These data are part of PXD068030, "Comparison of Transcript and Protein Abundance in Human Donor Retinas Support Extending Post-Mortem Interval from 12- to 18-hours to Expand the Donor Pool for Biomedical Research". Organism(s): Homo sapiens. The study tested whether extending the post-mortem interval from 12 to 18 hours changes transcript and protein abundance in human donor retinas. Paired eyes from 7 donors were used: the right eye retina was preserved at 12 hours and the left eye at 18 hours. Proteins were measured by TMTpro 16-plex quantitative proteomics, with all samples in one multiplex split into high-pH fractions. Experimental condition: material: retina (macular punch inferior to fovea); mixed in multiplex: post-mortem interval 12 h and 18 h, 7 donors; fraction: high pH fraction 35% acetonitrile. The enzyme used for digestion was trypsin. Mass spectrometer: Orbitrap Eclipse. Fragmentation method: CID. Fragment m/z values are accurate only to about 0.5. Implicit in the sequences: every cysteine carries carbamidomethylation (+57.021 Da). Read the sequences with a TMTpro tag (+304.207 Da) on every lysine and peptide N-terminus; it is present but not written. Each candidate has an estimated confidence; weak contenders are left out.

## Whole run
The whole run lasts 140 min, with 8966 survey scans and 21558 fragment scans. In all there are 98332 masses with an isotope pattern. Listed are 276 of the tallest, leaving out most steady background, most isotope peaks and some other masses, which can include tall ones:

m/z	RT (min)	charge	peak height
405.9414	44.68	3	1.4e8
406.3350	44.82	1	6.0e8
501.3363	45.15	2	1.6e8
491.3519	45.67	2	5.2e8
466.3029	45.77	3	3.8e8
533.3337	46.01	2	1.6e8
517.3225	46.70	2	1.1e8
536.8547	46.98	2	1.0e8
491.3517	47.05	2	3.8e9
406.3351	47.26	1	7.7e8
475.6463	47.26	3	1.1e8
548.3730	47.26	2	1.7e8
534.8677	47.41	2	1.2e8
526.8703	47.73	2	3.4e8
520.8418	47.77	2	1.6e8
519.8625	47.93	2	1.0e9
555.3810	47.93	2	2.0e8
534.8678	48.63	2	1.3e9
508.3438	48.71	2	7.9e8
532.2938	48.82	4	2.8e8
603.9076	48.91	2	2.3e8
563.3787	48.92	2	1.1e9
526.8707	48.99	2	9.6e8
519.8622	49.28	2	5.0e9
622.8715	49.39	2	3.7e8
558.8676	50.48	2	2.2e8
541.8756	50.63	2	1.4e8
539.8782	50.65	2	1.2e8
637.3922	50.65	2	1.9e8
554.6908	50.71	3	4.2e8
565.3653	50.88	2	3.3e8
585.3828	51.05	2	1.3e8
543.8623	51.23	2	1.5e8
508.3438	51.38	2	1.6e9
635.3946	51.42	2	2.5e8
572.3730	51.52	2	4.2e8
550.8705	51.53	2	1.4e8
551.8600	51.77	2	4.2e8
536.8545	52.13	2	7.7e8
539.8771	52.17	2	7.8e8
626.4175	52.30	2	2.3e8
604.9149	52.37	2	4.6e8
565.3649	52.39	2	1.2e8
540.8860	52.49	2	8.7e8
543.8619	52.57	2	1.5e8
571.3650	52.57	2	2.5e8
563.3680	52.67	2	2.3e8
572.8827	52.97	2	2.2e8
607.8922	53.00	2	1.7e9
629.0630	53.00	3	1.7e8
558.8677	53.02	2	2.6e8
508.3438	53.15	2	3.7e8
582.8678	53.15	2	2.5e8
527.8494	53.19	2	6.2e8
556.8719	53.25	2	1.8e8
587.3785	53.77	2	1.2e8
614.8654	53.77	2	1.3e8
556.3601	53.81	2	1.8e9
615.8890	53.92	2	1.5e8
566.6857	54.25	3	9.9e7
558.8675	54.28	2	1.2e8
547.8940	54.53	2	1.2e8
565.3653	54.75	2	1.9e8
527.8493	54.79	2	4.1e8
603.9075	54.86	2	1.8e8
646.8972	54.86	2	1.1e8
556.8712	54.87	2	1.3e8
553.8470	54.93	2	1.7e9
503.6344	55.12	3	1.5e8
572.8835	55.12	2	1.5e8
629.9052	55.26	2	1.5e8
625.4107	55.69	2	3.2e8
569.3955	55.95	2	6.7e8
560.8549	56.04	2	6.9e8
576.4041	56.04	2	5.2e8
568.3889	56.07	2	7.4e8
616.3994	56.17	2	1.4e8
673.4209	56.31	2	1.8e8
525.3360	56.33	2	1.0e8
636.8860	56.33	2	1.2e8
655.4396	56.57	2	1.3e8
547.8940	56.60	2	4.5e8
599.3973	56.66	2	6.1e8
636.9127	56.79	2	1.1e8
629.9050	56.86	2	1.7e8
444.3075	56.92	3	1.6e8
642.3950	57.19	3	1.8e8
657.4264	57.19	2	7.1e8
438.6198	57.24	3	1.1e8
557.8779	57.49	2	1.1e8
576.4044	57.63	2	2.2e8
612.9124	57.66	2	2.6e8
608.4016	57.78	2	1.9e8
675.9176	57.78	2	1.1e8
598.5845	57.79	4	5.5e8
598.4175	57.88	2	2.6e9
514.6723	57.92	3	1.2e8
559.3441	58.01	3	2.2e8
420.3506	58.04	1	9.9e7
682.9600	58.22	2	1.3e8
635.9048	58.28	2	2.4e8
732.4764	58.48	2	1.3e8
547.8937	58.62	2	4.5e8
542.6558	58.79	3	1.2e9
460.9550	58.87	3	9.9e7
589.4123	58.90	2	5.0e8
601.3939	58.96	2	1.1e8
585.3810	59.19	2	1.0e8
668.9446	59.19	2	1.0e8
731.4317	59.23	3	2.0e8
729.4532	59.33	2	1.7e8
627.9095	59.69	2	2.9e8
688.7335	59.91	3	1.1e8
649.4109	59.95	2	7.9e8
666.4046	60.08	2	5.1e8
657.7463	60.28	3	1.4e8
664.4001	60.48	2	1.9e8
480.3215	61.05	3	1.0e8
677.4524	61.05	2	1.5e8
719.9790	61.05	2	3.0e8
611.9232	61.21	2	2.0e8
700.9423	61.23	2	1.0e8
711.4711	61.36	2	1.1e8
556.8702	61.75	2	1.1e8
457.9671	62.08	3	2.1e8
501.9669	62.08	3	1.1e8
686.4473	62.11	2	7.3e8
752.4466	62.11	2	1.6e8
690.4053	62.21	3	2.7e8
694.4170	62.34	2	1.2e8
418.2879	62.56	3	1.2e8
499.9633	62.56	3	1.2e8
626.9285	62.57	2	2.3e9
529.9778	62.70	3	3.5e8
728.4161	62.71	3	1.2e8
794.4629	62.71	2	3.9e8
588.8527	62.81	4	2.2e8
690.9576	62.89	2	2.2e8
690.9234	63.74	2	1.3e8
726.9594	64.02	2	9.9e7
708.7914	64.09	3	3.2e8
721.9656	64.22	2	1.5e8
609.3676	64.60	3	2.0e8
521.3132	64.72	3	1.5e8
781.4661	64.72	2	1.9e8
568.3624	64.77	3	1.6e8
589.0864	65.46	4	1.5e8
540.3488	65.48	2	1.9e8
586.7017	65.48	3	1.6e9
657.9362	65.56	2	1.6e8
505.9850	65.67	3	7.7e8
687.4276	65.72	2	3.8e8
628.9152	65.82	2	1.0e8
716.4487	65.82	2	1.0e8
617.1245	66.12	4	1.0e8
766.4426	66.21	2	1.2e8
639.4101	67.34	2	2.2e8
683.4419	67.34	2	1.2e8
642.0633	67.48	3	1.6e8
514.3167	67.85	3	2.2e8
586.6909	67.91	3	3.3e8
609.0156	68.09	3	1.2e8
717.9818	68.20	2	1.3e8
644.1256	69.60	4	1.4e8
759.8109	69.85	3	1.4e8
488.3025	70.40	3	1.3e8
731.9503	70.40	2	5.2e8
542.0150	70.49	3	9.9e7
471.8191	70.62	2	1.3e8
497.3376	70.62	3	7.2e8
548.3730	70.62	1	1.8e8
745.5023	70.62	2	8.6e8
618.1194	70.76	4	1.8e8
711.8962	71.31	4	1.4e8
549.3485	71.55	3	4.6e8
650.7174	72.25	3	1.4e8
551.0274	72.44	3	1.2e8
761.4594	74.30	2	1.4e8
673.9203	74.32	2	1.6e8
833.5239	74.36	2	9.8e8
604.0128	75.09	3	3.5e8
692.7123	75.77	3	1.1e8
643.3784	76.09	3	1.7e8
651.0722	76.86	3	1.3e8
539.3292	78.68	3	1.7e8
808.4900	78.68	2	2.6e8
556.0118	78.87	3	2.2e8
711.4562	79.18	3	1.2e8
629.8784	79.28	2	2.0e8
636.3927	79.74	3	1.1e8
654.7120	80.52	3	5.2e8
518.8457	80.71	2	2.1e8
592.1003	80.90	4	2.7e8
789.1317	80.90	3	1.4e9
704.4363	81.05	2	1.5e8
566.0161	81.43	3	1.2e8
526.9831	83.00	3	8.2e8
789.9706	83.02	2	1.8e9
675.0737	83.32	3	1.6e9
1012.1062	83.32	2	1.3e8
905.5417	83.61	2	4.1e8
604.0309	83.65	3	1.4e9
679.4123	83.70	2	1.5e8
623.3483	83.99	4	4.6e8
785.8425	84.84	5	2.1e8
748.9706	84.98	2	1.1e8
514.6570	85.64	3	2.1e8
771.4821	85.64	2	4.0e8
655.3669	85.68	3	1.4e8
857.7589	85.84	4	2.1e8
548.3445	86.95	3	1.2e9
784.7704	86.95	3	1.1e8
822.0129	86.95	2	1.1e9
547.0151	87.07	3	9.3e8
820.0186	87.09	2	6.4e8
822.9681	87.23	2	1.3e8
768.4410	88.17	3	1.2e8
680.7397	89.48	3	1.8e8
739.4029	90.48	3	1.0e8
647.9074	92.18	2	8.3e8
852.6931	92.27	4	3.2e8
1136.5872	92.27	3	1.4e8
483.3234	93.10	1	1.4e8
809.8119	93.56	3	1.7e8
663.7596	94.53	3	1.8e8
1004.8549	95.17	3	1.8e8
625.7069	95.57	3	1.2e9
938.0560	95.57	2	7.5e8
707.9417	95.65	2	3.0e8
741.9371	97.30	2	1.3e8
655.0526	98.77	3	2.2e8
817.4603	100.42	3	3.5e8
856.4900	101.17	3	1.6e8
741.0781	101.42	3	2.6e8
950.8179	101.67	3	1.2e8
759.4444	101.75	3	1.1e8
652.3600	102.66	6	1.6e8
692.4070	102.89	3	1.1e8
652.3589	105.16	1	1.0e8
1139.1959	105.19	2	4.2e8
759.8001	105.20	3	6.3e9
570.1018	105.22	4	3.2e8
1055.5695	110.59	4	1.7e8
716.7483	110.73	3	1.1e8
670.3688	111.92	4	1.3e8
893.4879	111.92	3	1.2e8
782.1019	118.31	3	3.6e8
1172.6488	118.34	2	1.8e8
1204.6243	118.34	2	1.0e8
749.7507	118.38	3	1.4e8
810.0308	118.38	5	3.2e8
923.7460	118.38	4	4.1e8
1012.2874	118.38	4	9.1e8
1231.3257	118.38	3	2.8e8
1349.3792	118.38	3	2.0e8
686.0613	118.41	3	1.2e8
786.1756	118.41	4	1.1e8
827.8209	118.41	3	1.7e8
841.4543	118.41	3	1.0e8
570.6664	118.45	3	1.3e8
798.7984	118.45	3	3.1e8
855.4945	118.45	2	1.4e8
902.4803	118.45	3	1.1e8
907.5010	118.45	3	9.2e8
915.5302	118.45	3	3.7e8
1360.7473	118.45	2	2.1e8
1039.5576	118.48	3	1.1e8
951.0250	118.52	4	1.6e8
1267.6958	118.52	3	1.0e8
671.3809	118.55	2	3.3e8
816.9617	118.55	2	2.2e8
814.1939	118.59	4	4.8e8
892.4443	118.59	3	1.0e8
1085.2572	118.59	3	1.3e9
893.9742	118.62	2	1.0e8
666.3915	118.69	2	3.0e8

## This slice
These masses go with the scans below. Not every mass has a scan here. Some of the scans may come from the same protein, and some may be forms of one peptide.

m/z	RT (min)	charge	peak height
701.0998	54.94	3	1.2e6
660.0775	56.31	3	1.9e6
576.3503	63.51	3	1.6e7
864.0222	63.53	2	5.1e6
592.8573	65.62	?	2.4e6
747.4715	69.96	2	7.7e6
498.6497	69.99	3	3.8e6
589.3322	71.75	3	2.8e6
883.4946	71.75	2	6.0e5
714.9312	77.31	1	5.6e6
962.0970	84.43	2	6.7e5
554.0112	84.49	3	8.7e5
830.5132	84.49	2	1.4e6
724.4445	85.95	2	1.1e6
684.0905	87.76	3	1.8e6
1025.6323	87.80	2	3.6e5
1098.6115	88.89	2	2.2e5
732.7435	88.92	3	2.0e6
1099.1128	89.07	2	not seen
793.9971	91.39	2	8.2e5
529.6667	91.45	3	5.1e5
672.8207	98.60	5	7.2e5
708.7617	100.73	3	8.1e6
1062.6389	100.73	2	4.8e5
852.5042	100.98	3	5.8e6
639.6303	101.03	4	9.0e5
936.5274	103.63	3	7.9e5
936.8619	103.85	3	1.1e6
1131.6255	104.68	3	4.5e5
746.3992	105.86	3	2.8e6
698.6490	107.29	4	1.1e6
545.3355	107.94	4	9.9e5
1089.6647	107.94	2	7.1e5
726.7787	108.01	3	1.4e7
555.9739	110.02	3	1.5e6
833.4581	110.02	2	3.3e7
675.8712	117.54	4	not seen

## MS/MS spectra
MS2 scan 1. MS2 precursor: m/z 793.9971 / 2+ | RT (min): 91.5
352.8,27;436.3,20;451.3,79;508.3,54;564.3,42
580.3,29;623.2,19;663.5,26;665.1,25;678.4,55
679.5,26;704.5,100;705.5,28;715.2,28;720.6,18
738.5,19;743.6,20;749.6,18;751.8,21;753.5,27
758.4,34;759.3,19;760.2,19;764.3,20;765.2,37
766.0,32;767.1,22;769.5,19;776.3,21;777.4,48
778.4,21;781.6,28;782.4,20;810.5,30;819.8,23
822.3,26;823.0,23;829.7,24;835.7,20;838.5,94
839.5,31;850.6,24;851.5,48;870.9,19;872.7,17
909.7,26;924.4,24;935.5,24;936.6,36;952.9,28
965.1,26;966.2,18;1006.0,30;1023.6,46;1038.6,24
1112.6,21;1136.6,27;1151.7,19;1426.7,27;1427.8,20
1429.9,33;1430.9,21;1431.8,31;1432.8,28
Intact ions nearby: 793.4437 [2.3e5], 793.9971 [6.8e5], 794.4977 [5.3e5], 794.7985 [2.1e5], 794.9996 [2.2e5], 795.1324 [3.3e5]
Leading candidate: MLEVFVLK
Confidence in the match: high, 99%
Peak annotations: y1 +K at 451.3 | y2 +L at 564.3 | y3 +V at 663.5 | y4 +F at 810.5 | y5 +V at 909.7 | y6 +E at 1038.6 | y7 +L at 1151.7 | b1 +M at 436.3 | b3 +LE at 678.4 | b4 +V at 777.4 | b5 +F at 924.4 | b6 +V at 1023.6 | b7 +L at 1136.6 | b3 isotope at 679.5 | b4 isotope at 778.4

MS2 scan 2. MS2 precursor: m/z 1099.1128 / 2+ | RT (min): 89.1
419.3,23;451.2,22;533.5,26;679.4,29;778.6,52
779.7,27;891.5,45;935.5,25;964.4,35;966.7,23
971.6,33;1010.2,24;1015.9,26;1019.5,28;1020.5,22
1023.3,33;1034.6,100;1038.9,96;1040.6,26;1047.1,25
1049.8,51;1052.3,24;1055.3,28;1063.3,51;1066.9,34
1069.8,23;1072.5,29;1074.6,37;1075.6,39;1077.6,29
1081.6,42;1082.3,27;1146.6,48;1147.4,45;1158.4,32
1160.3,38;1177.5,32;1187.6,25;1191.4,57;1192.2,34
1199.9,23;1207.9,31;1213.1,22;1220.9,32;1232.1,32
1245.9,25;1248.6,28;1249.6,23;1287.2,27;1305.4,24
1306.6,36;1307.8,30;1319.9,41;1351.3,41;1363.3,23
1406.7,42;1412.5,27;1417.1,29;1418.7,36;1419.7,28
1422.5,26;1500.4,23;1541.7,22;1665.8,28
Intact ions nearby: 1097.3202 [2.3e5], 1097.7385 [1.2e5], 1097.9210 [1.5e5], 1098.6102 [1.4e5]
Leading candidate: NIFVLQQNLTNITMSR picked at isotope +1
Confidence in the match: fairly high, 90%
Peak annotations: y8 at 935.5 | y9 +N at 1049.8 | y10 +Q at 1177.5 | y12 +LQ at 1418.7 | b1 +N at 419.3 | b3 +IF at 679.4 | b4 +V at 778.6 | b5 +L at 891.5 | b6 +Q at 1019.5 | b4 isotope at 779.7 | b6 isotope at 1020.5 | y12 isotope at 1419.7

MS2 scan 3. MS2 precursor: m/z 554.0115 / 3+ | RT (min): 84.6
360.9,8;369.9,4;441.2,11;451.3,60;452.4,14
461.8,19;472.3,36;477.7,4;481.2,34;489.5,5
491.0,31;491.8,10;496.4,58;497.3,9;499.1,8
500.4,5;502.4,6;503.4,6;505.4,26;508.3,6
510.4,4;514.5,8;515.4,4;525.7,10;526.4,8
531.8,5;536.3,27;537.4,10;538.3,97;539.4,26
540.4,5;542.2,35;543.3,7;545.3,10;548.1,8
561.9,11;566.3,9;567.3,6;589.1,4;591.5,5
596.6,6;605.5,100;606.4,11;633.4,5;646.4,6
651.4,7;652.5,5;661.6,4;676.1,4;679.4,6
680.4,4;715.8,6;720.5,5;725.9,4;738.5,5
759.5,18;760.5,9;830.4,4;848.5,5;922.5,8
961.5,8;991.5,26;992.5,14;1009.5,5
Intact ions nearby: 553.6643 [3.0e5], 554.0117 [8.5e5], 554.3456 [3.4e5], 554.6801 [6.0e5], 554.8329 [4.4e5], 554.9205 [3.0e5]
Leading candidate: ILDLYSLSK
Confidence in the match: high, 99%
Peak annotations: y1 +K at 451.3 | y2 +S at 538.3 | y3 +L at 651.4 | y4 +S at 738.5 | y4++ at 369.9 | b3 +ILD at 646.4 | b4 +L at 759.5 | b5 +Y at 922.5 | b5++ at 461.8 | b6 +S at 1009.5 | b6++ at 505.4 | b7++ +L at 561.9 | b8++ +S at 605.5 | y3-H2O at 633.4 | b6-H2O at 991.5 | b6-H2O++ at 496.4 | parent-H2O+++ at 548.1 | y1 isotope at 452.4 | y2 isotope at 539.4 | b4 isotope at 760.5 | b6-H2O isotope at 992.5

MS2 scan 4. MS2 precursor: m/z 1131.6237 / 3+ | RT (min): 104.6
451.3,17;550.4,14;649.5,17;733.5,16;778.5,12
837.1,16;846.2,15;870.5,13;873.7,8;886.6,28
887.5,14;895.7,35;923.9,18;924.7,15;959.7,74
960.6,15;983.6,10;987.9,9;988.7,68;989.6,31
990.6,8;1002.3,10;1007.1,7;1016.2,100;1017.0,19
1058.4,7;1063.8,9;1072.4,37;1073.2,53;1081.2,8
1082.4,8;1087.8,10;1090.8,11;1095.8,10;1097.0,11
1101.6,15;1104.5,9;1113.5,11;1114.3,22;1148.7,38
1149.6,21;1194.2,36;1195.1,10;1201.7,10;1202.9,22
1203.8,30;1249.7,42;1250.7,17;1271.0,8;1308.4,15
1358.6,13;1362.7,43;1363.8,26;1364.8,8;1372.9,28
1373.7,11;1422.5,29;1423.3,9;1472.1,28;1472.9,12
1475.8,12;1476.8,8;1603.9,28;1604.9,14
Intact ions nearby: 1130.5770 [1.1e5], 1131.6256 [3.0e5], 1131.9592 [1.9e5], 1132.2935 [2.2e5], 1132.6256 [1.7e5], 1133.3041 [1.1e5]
Leading candidate: DTLVHLFAGGCGGTVGAILTCPLEVVK
Confidence in the match: high, 99%
Peak annotations: y1 +K at 451.3 | y2 +V at 550.4 | y3 +V at 649.5 | y4 +E at 778.5 | y6 +PL at 988.7 | y7 +C at 1148.7 | y8 +T at 1249.7 | y9 +L at 1362.7 | y10 +I at 1475.8 | y12 +GA at 1603.9 | y19++ at 1097.0 | b4 at 733.5 | b5 +H at 870.5 | b6 +L at 983.6 | b8 +FA at 1201.7 | b14++ at 846.2 | b15++ +V at 895.7 | b16++ +G at 923.9 | b18++ +AI at 1016.2 | b19++ +L at 1072.4 | b23++ at 1308.4 | b24++ +E at 1372.9 | b25++ +V at 1422.5 | b26++ +V at 1472.1 | y5-H2O at 873.7 | b14-H2O++ at 837.1 | b15-H2O++ at 886.6 | b18-H2O++ at 1007.1 | b19-H2O++ at 1063.8 | b20-H2O++ at 1114.3 | b21-H2O++ at 1194.2 | y16++ or b17++ at 959.7 | y6 isotope at 989.6 | y7 isotope at 1149.6 | y8 isotope at 1250.7 | y9 isotope at 1363.8 | y10 isotope at 1476.8 | y12 isotope at 1604.9

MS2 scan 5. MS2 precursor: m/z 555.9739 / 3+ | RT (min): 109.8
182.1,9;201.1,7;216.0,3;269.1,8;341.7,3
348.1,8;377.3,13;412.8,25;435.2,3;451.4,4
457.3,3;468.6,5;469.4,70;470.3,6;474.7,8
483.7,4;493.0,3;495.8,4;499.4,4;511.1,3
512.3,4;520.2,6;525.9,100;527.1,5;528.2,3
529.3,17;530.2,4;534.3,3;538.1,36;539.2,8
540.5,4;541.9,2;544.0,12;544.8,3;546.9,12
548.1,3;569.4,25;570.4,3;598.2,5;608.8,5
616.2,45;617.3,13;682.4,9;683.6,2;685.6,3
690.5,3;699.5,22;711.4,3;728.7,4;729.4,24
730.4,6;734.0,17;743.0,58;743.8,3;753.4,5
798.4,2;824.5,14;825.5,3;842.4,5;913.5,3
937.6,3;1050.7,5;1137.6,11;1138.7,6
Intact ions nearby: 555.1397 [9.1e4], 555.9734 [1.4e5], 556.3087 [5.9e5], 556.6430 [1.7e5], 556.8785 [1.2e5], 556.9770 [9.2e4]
Leading candidate: YTIAALLSPYSY
Confidence in the match: high, 99%
Peak annotations: y1 +Y at 182.1 | y2 +S at 269.1 | y4 +PY at 529.3 | y5 +S at 616.2 | y6 +L at 729.4 | y7 +L at 842.4 | y8 +A at 913.5 | b3 +YTI at 682.4 | b4 +A at 753.4 | b4++ at 377.3 | b5 +A at 824.5 | b6 +L at 937.6 | b6++ at 469.4 | b7 +L at 1050.7 | b7++ at 525.9 | b8 +S at 1137.6 | b10++ +PY at 699.5 | b11++ +S at 743.0 | y6-H2O at 711.4 | b11-H2O++ at 734.0 | b5++ or y7-H2O++ at 412.8 | b2 or b8++ at 569.4 | y4 isotope at 530.2 | y5 isotope at 617.3 | b3 isotope at 683.6 | y6 isotope at 730.4 | b5 isotope at 825.5 | b8 isotope at 1138.7

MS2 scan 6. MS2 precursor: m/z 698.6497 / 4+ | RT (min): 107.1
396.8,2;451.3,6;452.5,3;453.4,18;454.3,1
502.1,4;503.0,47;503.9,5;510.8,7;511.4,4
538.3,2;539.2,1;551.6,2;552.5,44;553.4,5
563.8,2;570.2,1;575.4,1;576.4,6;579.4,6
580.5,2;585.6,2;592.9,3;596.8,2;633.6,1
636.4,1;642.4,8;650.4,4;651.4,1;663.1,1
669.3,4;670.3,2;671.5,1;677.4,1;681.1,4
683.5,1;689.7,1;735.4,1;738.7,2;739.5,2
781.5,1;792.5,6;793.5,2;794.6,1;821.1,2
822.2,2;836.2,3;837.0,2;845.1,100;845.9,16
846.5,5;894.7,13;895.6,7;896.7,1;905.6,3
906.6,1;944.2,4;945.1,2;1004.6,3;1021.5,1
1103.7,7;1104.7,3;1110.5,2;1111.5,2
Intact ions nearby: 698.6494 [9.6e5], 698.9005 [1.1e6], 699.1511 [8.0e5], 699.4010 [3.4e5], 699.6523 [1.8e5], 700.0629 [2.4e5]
Leading candidate: AFLVGIVVPDPEVMPSWAQK
Confidence in the match: high, 99%
Peak annotations: y1 +K at 451.3 | y2 +Q at 579.4 | y3 +A at 650.4 | y6++ +PSW at 510.8 | y7++ +M at 576.4 | y12++ at 845.1 | y13++ +V at 894.7 | y14++ +V at 944.2 | b5 at 792.5 | b6 +I at 905.6 | b7 +V at 1004.6 | b7++ at 503.0 | b8 +V at 1103.7 | b8++ at 552.5 | b6++ or y5-H2O++ at 453.4 | y2 isotope at 580.5 | y3 isotope at 651.4 | b5 isotope at 793.5 | b6 isotope at 906.6 | b8 isotope at 1104.7

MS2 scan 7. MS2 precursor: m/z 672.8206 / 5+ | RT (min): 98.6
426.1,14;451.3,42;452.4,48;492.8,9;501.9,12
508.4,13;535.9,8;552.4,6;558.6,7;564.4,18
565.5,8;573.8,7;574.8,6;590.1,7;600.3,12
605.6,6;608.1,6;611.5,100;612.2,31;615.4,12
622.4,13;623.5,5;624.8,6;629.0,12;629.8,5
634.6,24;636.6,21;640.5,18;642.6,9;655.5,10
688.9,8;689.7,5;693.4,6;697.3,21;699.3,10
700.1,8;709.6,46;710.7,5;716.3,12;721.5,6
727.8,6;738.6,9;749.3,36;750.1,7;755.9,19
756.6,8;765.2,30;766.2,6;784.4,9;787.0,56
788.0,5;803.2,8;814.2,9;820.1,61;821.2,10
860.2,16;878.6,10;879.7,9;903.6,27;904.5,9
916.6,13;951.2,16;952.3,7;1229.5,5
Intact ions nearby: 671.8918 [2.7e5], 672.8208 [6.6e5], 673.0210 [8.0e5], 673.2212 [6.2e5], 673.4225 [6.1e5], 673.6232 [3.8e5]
Leading candidate: IKPSTLQVENISIGGVLVPLELK
Confidence in the match: high, 99%
Peak annotations: y1 +K at 451.3 | y2 +L at 564.4 | y3 +E at 693.4 | y5 +PL at 903.6 | y5++ at 452.4 | y6++ +V at 501.9 | y7++ +L at 558.6 | y8++ +V at 608.1 | y9++ +G at 636.6 | y11++ +IG at 721.5 | y12++ +S at 765.2 | y14++ +NI at 878.6 | b2++ +IK at 426.1 | b6++ at 624.8 | b7++ +Q at 688.9 | b8++ +V at 738.6 | b9++ +E at 803.2 | b10++ +N at 860.2 | b11++ +I at 916.6 | b18++ at 1229.5 | b12-H2O++ at 951.2 | y2 isotope at 565.5 | y5 isotope at 904.5

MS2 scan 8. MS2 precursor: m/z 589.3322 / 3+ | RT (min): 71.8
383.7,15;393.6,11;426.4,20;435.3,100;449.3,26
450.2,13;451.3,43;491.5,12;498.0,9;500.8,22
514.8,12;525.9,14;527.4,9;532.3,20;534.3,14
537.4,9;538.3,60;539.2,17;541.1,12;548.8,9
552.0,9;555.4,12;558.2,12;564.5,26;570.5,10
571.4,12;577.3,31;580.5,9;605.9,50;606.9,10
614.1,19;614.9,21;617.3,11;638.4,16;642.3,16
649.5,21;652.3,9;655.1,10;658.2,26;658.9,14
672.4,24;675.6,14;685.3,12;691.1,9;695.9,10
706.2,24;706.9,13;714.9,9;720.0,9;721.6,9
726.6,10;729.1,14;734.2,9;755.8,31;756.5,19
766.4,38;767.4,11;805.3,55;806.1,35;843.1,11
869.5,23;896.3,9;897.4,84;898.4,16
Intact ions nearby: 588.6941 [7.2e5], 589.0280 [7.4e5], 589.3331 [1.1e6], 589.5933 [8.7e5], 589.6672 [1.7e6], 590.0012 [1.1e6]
Leading candidate: YGIQMPSFSK
Confidence in the match: high, 99%
Peak annotations: y1 +K at 451.3 | y2 +S at 538.3 | y3 +F at 685.3 | y5 +PS at 869.5 | y5++ at 435.3 | y6++ +M at 500.8 | b3 +YGI at 638.4 | b4 +Q at 766.4 | b5 +M at 897.4 | b5++ at 449.3 | b6++ +P at 498.0 | b8++ +SF at 614.9 | b8-H2O++ at 605.9 | y2 isotope at 539.2 | b4 isotope at 767.4 | b5 isotope at 898.4

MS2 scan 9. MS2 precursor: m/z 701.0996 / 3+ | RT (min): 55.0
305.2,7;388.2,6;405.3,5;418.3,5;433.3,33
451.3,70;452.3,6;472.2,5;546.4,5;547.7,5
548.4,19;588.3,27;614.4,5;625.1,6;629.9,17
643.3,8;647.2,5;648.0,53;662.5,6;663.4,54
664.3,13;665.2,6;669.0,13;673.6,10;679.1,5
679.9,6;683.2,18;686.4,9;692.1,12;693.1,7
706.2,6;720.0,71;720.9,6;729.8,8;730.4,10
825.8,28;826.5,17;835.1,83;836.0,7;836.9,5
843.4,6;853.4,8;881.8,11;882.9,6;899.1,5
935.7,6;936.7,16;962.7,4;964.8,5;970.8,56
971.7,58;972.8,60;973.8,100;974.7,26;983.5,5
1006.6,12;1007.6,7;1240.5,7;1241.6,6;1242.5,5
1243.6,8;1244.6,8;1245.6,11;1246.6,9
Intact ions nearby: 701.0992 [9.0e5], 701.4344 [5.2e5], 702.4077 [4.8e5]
Leading candidate: QPLSIYKPDK
Confidence in the match: high, 99%
Peak annotations: y1 +K at 451.3 | y3 +PD at 663.4 | y5++ +YK at 629.9 | y6++ +I at 686.4 | y7++ +S at 729.8 | y9++ +PL at 835.1 | b1 +Q at 433.3 | b3 +PL at 643.3 | b4 +S at 730.4 | b5 +I at 843.4 | b6 +Y at 1006.6 | b7++ +K at 720.0 | a1 at 405.3 | y2-H2O or y4++ at 548.4 | b9++ or y9-H2O++ at 825.8 | y1 isotope at 452.3 | y3 isotope at 664.3 | b6 isotope at 1007.6

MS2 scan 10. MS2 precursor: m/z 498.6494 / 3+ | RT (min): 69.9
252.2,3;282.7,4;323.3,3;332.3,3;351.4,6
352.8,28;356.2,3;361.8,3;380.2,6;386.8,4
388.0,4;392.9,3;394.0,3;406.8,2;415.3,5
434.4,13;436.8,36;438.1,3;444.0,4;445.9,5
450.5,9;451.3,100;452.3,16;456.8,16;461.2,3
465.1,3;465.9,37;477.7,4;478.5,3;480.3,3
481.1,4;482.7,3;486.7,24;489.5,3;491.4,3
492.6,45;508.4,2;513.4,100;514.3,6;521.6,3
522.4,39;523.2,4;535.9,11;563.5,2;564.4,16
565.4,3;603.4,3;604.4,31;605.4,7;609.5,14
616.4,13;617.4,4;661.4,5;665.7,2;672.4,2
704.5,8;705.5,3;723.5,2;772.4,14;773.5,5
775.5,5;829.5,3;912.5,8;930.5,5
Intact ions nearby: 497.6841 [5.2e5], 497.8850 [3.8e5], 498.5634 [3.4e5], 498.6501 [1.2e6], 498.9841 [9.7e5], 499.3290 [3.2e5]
Leading candidate: WLPAGTLK
Confidence in the match: high, 99%
Peak annotations: y1 +K at 451.3 | y2 +L at 564.4 | y4++ +GT at 361.8 | y6++ +PA at 445.9 | b2 +WL at 604.4 | b4 +PA at 772.4 | b5 +G at 829.5 | b6 +T at 930.5 | b6++ at 465.9 | b7++ +L at 522.4 | y4-H2O++ at 352.8 | y6-H2O++ at 436.8 | b6-H2O at 912.5 | b6-H2O++ at 456.8 | b7-H2O++ at 513.4 | parent-H2O+++ at 492.6 | y1 isotope at 452.3 | y2 isotope at 565.4 | b2 isotope at 605.4 | b4 isotope at 773.5

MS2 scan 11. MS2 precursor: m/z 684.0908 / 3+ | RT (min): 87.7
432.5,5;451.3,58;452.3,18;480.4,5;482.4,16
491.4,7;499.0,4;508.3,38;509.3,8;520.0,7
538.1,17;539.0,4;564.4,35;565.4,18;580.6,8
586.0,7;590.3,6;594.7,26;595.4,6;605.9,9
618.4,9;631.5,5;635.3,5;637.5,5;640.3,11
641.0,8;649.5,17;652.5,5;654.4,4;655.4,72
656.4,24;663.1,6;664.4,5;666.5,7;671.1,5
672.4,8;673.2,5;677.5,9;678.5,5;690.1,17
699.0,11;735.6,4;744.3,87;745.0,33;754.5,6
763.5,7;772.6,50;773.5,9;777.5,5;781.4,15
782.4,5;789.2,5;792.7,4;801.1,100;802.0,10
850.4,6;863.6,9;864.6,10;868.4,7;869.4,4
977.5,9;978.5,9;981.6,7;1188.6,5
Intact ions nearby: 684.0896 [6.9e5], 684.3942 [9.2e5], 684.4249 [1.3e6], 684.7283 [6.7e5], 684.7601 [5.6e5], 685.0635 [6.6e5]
Leading candidate: TAITATNPIWLIK
Confidence in the match: high, 99%
Peak annotations: y1 +K at 451.3 | y2 +I at 564.4 | y3 +L at 677.5 | b3 +TAI at 590.3 | b7 at 977.5 | b8++ +P at 538.1 | b11++ +IWL at 744.3 | y7++ or b9++ at 594.7 | y4 or b6 at 863.6 | y1 isotope at 452.3 | y3 isotope at 678.5

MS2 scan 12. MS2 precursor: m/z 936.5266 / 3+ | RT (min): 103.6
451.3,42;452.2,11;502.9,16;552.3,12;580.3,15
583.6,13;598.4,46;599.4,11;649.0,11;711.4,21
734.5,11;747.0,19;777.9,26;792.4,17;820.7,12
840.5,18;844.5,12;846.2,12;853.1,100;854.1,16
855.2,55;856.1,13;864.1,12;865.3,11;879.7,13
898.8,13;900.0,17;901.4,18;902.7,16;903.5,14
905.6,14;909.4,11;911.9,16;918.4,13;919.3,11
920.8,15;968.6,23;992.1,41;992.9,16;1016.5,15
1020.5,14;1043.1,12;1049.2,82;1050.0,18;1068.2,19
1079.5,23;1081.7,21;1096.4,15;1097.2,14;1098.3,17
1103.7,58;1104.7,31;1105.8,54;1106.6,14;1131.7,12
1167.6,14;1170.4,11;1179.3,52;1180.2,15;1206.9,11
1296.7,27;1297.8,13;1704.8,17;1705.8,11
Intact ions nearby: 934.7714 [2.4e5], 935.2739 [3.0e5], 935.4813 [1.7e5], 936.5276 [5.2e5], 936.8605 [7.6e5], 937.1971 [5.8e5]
Compared with scan 6, the neutral mass is about 15.99 Da heavier. Recurring here: that scan's b5, b6, b8 and y1. Moved by the same mass, divided by the ion's charge: that scan's y12++ to 853.1, y13++ to 902.7.
Leading candidate: AFLVGIVVPDPEVM(+15.99)PSWAQK
Confidence in the match: fairly high, 90%
Peak annotations: y1 +K at 451.3 | y6 at 1020.5 | y7 +M(+15.99) at 1167.6 | y10++ +PEV at 747.0 | y12 +PD at 1704.8 | y12++ at 853.1 | y13++ +V at 902.7 | b5 at 792.4 | b6 +I at 905.6 | b8 +VV at 1103.7 | b17++ at 1079.5 | b19++ +AQ at 1179.3 | b19-H2O++ at 1170.4 | y1 isotope at 452.2 | b8 isotope at 1104.7 | y12 isotope at 1705.8

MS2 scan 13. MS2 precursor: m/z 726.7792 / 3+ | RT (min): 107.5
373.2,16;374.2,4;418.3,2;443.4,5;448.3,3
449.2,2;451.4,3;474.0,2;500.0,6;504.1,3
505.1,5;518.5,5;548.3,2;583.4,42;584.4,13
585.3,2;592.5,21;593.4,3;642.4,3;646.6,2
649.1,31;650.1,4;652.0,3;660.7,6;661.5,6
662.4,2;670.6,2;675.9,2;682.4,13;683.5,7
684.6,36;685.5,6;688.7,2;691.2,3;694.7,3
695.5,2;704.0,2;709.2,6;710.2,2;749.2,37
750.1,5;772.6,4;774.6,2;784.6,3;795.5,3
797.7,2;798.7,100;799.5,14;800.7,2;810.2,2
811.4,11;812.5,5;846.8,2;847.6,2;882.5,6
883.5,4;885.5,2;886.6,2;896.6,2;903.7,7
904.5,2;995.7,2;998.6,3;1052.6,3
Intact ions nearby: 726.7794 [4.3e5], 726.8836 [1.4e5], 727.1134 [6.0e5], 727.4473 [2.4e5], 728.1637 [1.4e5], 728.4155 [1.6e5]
Leading candidate: LSPAVLLQGLAEVPIPTR
Confidence in the match: high, 99%
Peak annotations: y3 +PTR at 373.2 | y5 +PI at 583.4 | y6 +V at 682.4 | y7 +E at 811.4 | y8 +A at 882.5 | y9 +L at 995.7 | y10 +G at 1052.6 | y13++ +LLQ at 704.0 | b1 +L at 418.3 | b5 at 772.6 | b6 +L at 885.5 | b7 +L at 998.6 | b9++ +QG at 592.5 | b10++ +L at 649.1 | b11++ +A at 684.6 | b12++ +E at 749.2 | b13++ +V at 798.7 | y3 isotope at 374.2 | y6 isotope at 683.5 | y7 isotope at 812.5 | y8 isotope at 883.5 | b6 isotope at 886.6

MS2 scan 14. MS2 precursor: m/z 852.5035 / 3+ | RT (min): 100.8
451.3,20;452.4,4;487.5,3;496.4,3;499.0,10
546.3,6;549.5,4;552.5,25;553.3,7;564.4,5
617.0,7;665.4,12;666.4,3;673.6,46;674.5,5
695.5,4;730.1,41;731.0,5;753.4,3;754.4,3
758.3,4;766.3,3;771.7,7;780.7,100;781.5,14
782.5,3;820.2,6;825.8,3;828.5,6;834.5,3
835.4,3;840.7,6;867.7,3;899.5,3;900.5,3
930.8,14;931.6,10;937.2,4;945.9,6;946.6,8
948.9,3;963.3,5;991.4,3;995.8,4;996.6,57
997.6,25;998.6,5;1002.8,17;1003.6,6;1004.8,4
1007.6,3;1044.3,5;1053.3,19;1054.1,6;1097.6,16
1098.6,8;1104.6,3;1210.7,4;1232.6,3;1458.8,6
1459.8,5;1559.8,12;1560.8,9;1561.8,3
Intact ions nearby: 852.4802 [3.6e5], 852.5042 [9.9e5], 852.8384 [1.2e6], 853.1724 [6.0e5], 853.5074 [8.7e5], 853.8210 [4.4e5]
Leading candidate: QQTESLLQLLTPAYITK
Confidence in the match: high, 99%
Peak annotations: y1 +K at 451.3 | y2 +T at 552.5 | y3 +I at 665.4 | y4 +Y at 828.5 | y5 +A at 899.5 | y6 +P at 996.6 | y6++ at 499.0 | y7 +T at 1097.6 | y8 +L at 1210.7 | b6 at 991.4 | b7 +L at 1104.6 | b8 +Q at 1232.6 | b8++ at 617.0 | b9++ +L at 673.6 | b10 +L at 1458.8 | b10++ at 730.1 | b11 +T at 1559.8 | b11++ at 780.7 | b15++ at 1002.8 | b16++ or y16-H2O++ at 1053.3 | y1 isotope at 452.4 | y2 isotope at 553.3 | y3 isotope at 666.4 | y6 isotope at 997.6 | y7 isotope at 1098.6 | b10 isotope at 1459.8 | b11 isotope at 1560.8

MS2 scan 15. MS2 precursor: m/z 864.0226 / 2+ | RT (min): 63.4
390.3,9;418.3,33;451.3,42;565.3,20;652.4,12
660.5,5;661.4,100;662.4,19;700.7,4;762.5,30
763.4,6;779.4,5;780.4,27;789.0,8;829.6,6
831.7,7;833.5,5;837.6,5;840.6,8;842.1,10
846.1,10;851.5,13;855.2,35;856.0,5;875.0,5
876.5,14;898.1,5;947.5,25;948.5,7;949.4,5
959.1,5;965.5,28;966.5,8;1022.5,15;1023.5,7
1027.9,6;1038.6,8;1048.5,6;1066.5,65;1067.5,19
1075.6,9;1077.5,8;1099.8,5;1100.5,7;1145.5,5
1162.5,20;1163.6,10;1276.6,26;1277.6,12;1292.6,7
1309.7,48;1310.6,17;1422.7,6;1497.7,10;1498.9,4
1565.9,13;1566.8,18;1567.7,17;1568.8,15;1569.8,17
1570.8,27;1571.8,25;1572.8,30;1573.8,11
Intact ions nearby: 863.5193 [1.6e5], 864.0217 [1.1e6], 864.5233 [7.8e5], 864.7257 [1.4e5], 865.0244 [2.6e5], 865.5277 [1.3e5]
Leading candidate: IFSQANTPLK
Confidence in the match: high, 99%
Peak annotations: y1 +K at 451.3 | y3 +PL at 661.4 | y4 +T at 762.5 | y5 +N at 876.5 | y7 +QA at 1075.6 | y8 +S at 1162.5 | y9 +F at 1309.7 | b1 +I at 418.3 | b2 +F at 565.3 | b3 +S at 652.4 | b4 +Q at 780.4 | b5 +A at 851.5 | b6 +N at 965.5 | b7 +T at 1066.5 | b8 +P at 1163.6 | b9 +L at 1276.6 | y9-NH3 at 1292.6 | b5-H2O at 833.5 | b7-H2O at 1048.5 | a1 at 390.3 | y6 or b6-H2O at 947.5 | parent-H2O++ at 855.2 | y3 isotope at 662.4 | b6 isotope at 966.5 | b7 isotope at 1067.5 | b9 isotope at 1277.6 | y9 isotope at 1310.6

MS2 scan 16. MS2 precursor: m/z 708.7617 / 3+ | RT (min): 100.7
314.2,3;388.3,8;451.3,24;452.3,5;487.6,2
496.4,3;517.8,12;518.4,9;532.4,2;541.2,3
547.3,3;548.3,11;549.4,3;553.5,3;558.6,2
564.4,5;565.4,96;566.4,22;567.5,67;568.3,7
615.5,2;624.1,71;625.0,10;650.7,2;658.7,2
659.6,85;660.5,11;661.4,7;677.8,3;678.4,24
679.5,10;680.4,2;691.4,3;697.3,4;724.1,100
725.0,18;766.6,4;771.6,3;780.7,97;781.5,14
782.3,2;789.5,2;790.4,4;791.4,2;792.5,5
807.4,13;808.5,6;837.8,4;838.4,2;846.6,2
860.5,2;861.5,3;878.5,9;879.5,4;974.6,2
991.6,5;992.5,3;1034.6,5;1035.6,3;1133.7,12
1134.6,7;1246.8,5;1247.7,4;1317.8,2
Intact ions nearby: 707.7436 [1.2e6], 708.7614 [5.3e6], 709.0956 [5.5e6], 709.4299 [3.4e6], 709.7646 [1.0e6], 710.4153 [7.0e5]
Leading candidate: NIFLNQVLAEINK
Confidence in the match: high, 99%
Peak annotations: y1 +K at 451.3 | y2 +N at 565.4 | y3 +I at 678.4 | y4 +E at 807.4 | y5 +A at 878.5 | y6 +L at 991.6 | y6++ at 496.4 | b2 +NI at 532.4 | b4 +FL at 792.5 | b6 +NQ at 1034.6 | b6++ at 517.8 | b7 +V at 1133.7 | b7++ at 567.5 | b8 +L at 1246.8 | b8++ at 624.1 | b9 +A at 1317.8 | b9++ at 659.6 | b10++ +E at 724.1 | b11++ +I at 780.7 | y2-H2O at 547.3 | y2-NH3 at 548.3 | y4-H2O at 789.5 | y4-NH3 at 790.4 | y5-H2O at 860.5 | y5-NH3 at 861.5 | y6-NH3 at 974.6 | y1 isotope at 452.3 | y2-NH3 isotope at 549.4 | y2 isotope at 566.4 | y4-NH3 isotope at 791.4 | y4 isotope at 808.5 | y5 isotope at 879.5 | y6 isotope at 992.5 | b6 isotope at 1035.6 | b7 isotope at 1134.6 | b8 isotope at 1247.7

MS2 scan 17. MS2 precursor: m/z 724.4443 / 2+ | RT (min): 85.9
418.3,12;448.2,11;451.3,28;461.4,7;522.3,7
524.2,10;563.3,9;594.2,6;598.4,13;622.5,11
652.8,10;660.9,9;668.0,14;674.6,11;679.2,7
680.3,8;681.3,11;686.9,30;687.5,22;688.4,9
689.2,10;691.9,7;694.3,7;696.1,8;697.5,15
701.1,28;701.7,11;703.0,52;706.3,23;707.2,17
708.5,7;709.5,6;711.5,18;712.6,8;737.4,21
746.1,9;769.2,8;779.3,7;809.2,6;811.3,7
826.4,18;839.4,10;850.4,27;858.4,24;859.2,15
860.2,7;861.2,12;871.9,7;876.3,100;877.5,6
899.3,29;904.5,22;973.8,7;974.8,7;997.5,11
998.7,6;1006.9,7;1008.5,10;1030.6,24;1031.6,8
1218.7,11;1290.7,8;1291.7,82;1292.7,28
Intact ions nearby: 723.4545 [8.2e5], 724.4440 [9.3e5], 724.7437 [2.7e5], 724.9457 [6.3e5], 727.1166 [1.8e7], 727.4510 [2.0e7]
Leading candidate: LGFDLFK
Confidence in the match: high, 99%
Peak annotations: y1 +K at 451.3 | y2 +F at 598.4 | y3 +L at 711.5 | y4 +D at 826.4 | y6 +GF at 1030.6 | b1 +L at 418.3 | b3 +GF at 622.5 | b4 +D at 737.4 | b5 +L at 850.4 | b6 +F at 997.5 | y3 isotope at 712.6 | b6 isotope at 998.7 | y6 isotope at 1031.6

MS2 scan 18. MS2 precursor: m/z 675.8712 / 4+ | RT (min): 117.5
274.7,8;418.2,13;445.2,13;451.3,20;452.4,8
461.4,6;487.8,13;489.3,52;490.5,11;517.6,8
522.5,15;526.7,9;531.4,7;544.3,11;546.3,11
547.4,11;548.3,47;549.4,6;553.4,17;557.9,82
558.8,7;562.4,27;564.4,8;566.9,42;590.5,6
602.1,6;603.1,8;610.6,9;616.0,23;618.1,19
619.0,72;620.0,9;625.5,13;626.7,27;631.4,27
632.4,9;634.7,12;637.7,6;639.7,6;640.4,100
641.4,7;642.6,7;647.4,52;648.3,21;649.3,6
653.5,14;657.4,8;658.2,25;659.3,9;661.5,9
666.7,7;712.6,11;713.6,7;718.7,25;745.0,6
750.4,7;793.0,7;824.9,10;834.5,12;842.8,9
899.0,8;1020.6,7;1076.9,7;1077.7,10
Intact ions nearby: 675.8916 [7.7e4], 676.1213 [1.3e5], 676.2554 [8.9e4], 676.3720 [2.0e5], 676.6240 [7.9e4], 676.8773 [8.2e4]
Leading candidate: ILDMGFADTMNAVIENLPK
Confidence in the match: fairly high, 90%
Peak annotations: y1 +K at 451.3 | y2 +P at 548.3 | y2++ at 274.7 | y3 +L at 661.5 | y12++ at 824.9 | b1 +I at 418.2 | b2 +L at 531.4 | b5 +DMG at 834.5 | b9++ at 634.7 | b12++ +MNA at 793.0 | b13++ +V at 842.8 | b14++ +I at 899.0 | b16++ +EN at 1020.6 | y1 isotope at 452.4 | y2 isotope at 549.4

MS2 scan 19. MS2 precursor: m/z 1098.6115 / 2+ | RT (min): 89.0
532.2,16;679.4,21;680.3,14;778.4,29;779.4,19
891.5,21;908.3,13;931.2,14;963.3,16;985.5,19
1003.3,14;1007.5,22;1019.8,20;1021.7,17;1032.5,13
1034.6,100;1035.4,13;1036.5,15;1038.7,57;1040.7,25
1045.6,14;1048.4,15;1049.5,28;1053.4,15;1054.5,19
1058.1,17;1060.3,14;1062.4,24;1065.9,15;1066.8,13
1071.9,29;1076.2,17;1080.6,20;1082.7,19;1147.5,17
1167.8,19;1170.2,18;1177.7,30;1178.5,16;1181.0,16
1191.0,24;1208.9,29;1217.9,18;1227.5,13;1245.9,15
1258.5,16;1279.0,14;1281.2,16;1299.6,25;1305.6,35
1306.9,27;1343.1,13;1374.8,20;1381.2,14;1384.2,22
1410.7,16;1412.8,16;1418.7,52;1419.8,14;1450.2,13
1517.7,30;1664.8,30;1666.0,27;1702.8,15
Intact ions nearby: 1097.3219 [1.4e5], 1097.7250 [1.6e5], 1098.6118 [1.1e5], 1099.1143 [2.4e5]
Leading candidate: NIFVLQQNLTNITMSR
Confidence in the match: high, 99%
Peak annotations: y9 at 1049.5 | y10 +Q at 1177.7 | y11 +Q at 1305.6 | y12 +L at 1418.7 | y13 +V at 1517.7 | y14 +F at 1664.8 | b2 +NI at 532.2 | b3 +F at 679.4 | b4 +V at 778.4 | b5 +L at 891.5 | b7 +QQ at 1147.5 | b9 +NL at 1374.8 | b4 isotope at 779.4 | y10 isotope at 1178.5 | y12 isotope at 1419.8 | y14 isotope at 1666.0

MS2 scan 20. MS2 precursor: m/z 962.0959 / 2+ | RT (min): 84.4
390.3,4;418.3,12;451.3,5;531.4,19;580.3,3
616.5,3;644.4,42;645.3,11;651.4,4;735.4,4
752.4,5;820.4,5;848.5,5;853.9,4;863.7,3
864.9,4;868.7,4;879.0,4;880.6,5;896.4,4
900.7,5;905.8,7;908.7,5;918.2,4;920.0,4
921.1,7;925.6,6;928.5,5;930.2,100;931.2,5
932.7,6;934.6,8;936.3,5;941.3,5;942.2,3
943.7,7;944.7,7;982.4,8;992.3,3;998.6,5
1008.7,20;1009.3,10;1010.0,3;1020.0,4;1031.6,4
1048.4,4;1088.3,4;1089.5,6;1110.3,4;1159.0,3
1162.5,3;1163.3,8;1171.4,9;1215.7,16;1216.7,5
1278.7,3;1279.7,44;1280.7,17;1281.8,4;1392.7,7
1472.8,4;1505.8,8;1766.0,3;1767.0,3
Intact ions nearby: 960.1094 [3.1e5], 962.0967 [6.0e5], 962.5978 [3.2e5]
Leading candidate: ILIPALM(+15.99)VTAEK
Confidence in the match: high, 99%
Peak annotations: y1 +K at 451.3 | y2 +E at 580.3 | y3 +A at 651.4 | y4 +T at 752.4 | y6 +M(+15.99)V at 998.6 | y9 +PAL at 1279.7 | y10 +I at 1392.7 | y11 +L at 1505.8 | b1 +I at 418.3 | b2 +L at 531.4 | b3 +I at 644.4 | b6 +PAL at 925.6 | b11 at 1472.8 | y4-NH3 at 735.4 | a1 at 390.3 | a3 at 616.5 | b3 isotope at 645.3 | y9 isotope at 1280.7

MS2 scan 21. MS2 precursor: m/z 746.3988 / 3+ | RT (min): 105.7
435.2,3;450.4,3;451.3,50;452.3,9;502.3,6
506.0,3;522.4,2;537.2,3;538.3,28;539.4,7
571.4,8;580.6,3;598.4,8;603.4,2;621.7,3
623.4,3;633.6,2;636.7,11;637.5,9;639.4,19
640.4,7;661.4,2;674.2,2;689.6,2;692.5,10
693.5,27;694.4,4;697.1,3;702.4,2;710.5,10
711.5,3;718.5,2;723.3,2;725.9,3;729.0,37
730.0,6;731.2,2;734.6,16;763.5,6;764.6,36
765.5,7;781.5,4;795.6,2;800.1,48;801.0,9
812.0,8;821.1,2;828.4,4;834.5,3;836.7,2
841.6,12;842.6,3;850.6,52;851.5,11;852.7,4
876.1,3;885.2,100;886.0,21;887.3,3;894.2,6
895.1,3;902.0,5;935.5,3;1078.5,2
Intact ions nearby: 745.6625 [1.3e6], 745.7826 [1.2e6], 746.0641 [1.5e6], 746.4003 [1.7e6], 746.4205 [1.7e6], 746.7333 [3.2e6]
Leading candidate: EASDFVGMMLAAATSK
Confidence in the match: high, 99%
Peak annotations: y1 +K at 451.3 | y2 +S at 538.3 | y3 +T at 639.4 | y4 +A at 710.5 | y5 +A at 781.5 | b9++ at 636.7 | b10++ +L at 693.5 | b11++ +A at 729.0 | b12++ +A at 764.6 | b13++ +A at 800.1 | b14++ +T at 850.6 | y5-H2O at 763.5 | y6-H2O at 834.5 | b6-H2O at 935.5 | b14-H2O++ at 841.6 | b15-H2O++ at 885.2 | y11++ or y4-H2O at 692.5 | y1 isotope at 452.3 | y2 isotope at 539.4 | y3 isotope at 640.4 | y4 isotope at 711.5

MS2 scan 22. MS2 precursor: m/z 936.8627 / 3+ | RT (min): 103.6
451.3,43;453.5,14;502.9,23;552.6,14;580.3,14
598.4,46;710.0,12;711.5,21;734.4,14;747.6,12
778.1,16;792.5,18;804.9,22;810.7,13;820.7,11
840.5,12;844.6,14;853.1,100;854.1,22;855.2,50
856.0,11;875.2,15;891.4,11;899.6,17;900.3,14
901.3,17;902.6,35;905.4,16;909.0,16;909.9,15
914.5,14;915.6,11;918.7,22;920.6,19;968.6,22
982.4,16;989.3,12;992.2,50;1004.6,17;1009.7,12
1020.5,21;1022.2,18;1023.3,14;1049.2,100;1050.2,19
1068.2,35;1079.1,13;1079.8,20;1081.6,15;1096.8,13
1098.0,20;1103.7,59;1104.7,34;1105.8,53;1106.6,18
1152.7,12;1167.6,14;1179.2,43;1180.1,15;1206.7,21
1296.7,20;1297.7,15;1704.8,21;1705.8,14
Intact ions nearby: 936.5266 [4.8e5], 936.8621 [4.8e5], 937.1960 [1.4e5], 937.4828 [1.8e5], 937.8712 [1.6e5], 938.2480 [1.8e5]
Leading candidate: AFLVGIVVPDPEVM(+15.99)PSWAQK picked at isotope +1
Confidence in the match: fairly high, 90%
Peak annotations: y1 +K at 451.3 | y6 at 1020.5 | y7 +M(+15.99) at 1167.6 | y11++ at 804.9 | y12 +P at 1704.8 | y12++ at 853.1 | y13++ +V at 902.6 | b5 at 792.5 | b7 +IV at 1004.6 | b8 +V at 1103.7 | b17++ at 1079.8 | b19++ +AQ at 1179.2 | b6 or y5-H2O at 905.4 | b8 isotope at 1104.7 | y12 isotope at 1705.8

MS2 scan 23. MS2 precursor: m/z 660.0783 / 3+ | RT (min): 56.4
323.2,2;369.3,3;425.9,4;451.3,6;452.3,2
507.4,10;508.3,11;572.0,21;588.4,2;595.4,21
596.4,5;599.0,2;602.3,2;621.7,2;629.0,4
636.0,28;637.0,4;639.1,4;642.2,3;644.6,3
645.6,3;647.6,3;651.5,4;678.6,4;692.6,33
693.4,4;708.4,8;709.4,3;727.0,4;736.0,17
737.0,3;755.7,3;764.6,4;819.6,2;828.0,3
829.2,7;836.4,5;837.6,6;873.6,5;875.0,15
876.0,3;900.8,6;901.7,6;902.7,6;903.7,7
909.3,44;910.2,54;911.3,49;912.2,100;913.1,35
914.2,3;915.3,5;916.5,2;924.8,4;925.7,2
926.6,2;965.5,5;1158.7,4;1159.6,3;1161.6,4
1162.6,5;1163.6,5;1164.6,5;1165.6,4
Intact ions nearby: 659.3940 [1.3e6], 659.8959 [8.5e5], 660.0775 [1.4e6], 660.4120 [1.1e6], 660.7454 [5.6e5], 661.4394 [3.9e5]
Leading candidate: KLYEQLSGK
Confidence in the match: high, 99%
Peak annotations: y1 +K at 451.3 | y2 +G at 508.3 | y3 +S at 595.4 | y4 +L at 708.4 | y5 +Q at 836.4 | y6 +E at 965.5 | b1++ +K at 369.3 | b3++ +LY at 507.4 | b4++ +E at 572.0 | b5++ +Q at 636.0 | b6++ +L at 692.6 | b7++ +S at 736.0 | b8++ +G at 764.6 | y1 isotope at 452.3 | y3 isotope at 596.4

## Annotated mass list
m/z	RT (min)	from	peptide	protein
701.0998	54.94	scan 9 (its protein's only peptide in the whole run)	QPLSIYKPDK	LIG4 (rests on one peptide)
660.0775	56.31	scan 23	KLYEQLSGK	PEBP1
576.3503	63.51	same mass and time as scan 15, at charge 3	IFSQANTPLK	ACSL6
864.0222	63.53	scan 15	IFSQANTPLK	ACSL6
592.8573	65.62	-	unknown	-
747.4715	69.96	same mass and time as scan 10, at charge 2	WLPAGTLK	ACSL6
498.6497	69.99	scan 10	WLPAGTLK	ACSL6
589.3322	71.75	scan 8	YGIQMPSFSK	IQGAP2
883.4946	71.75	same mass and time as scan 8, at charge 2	YGIQMPSFSK	IQGAP2
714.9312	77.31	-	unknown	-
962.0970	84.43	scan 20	ILIPALM(+15.99)VTAEK	EPHX2
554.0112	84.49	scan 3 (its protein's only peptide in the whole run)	ILDLYSLSK	KDM5C (or a close relative) (rests on one peptide)
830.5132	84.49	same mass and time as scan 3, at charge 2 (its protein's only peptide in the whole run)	ILDLYSLSK	KDM5C (or a close relative) (rests on one peptide)
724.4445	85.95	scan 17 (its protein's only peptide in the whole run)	LGFDLFK	SERPINB13 (rests on one peptide)
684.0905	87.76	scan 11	TAITATNPIWLIK	SLC25A36
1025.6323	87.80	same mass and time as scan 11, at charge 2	TAITATNPIWLIK	SLC25A36
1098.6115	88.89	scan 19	NIFVLQQNLTNITMSR	EXOC4
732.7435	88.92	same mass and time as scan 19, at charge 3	NIFVLQQNLTNITMSR	EXOC4
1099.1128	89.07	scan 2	NIFVLQQNLTNITMSR picked at isotope +1	EXOC4
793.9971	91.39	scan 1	MLEVFVLK	TRRAP
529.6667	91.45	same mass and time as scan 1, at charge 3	MLEVFVLK	TRRAP
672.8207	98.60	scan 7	IKPSTLQVENISIGGVLVPLELK	CNRIP1
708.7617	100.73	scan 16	NIFLNQVLAEINK	EXOC4
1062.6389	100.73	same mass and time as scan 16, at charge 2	NIFLNQVLAEINK	EXOC4
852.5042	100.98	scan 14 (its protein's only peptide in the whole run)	QQTESLLQLLTPAYITK	SENP8 (rests on one peptide)
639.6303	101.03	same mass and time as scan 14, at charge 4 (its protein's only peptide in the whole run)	QQTESLLQLLTPAYITK	SENP8 (rests on one peptide)
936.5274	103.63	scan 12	AFLVGIVVPDPEVM(+15.99)PSWAQK	ACSL6
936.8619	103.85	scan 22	AFLVGIVVPDPEVM(+15.99)PSWAQK picked at isotope +1	ACSL6
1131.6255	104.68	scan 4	DTLVHLFAGGCGGTVGAILTCPLEVVK	SLC25A36
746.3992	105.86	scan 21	EASDFVGMMLAAATSK	SLC25A36
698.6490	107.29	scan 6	AFLVGIVVPDPEVMPSWAQK	ACSL6
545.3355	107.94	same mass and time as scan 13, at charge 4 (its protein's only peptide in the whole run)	LSPAVLLQGLAEVPIPTR	SLC4A10 (rests on one peptide)
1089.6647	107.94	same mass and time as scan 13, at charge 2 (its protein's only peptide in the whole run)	LSPAVLLQGLAEVPIPTR	SLC4A10 (rests on one peptide)
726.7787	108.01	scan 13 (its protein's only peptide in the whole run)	LSPAVLLQGLAEVPIPTR	SLC4A10 (rests on one peptide)
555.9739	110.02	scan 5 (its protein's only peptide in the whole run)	YTIAALLSPYSY	TTR (rests on one peptide)
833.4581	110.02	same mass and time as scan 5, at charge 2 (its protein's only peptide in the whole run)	YTIAALLSPYSY	TTR (rests on one peptide)
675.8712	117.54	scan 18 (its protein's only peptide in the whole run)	ILDMGFADTMNAVIENLPK	DDX10 (rests on one peptide)

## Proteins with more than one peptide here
- Scans 2, 16 and 19: 2 peptides of Exocyst complex component 4 (EXOC4, Q96A65). These scans cover residues 534-546 and 873-888 of its 974 residues.
- Scans 4, 11 and 21: 3 peptides of Solute carrier family 25 member 36 (SLC25A36, Q96CQ1). These scans cover residues 5-31, 131-143 and 222-237 of its 311 residues.
- Scans 6, 10, 12, 15 and 22: 3 peptides of Long-chain-fatty-acid--CoA ligase 6 (ACSL6, Q9UKU0). These scans cover residues 377-386, 544-551 and 595-614 of its 697 residues.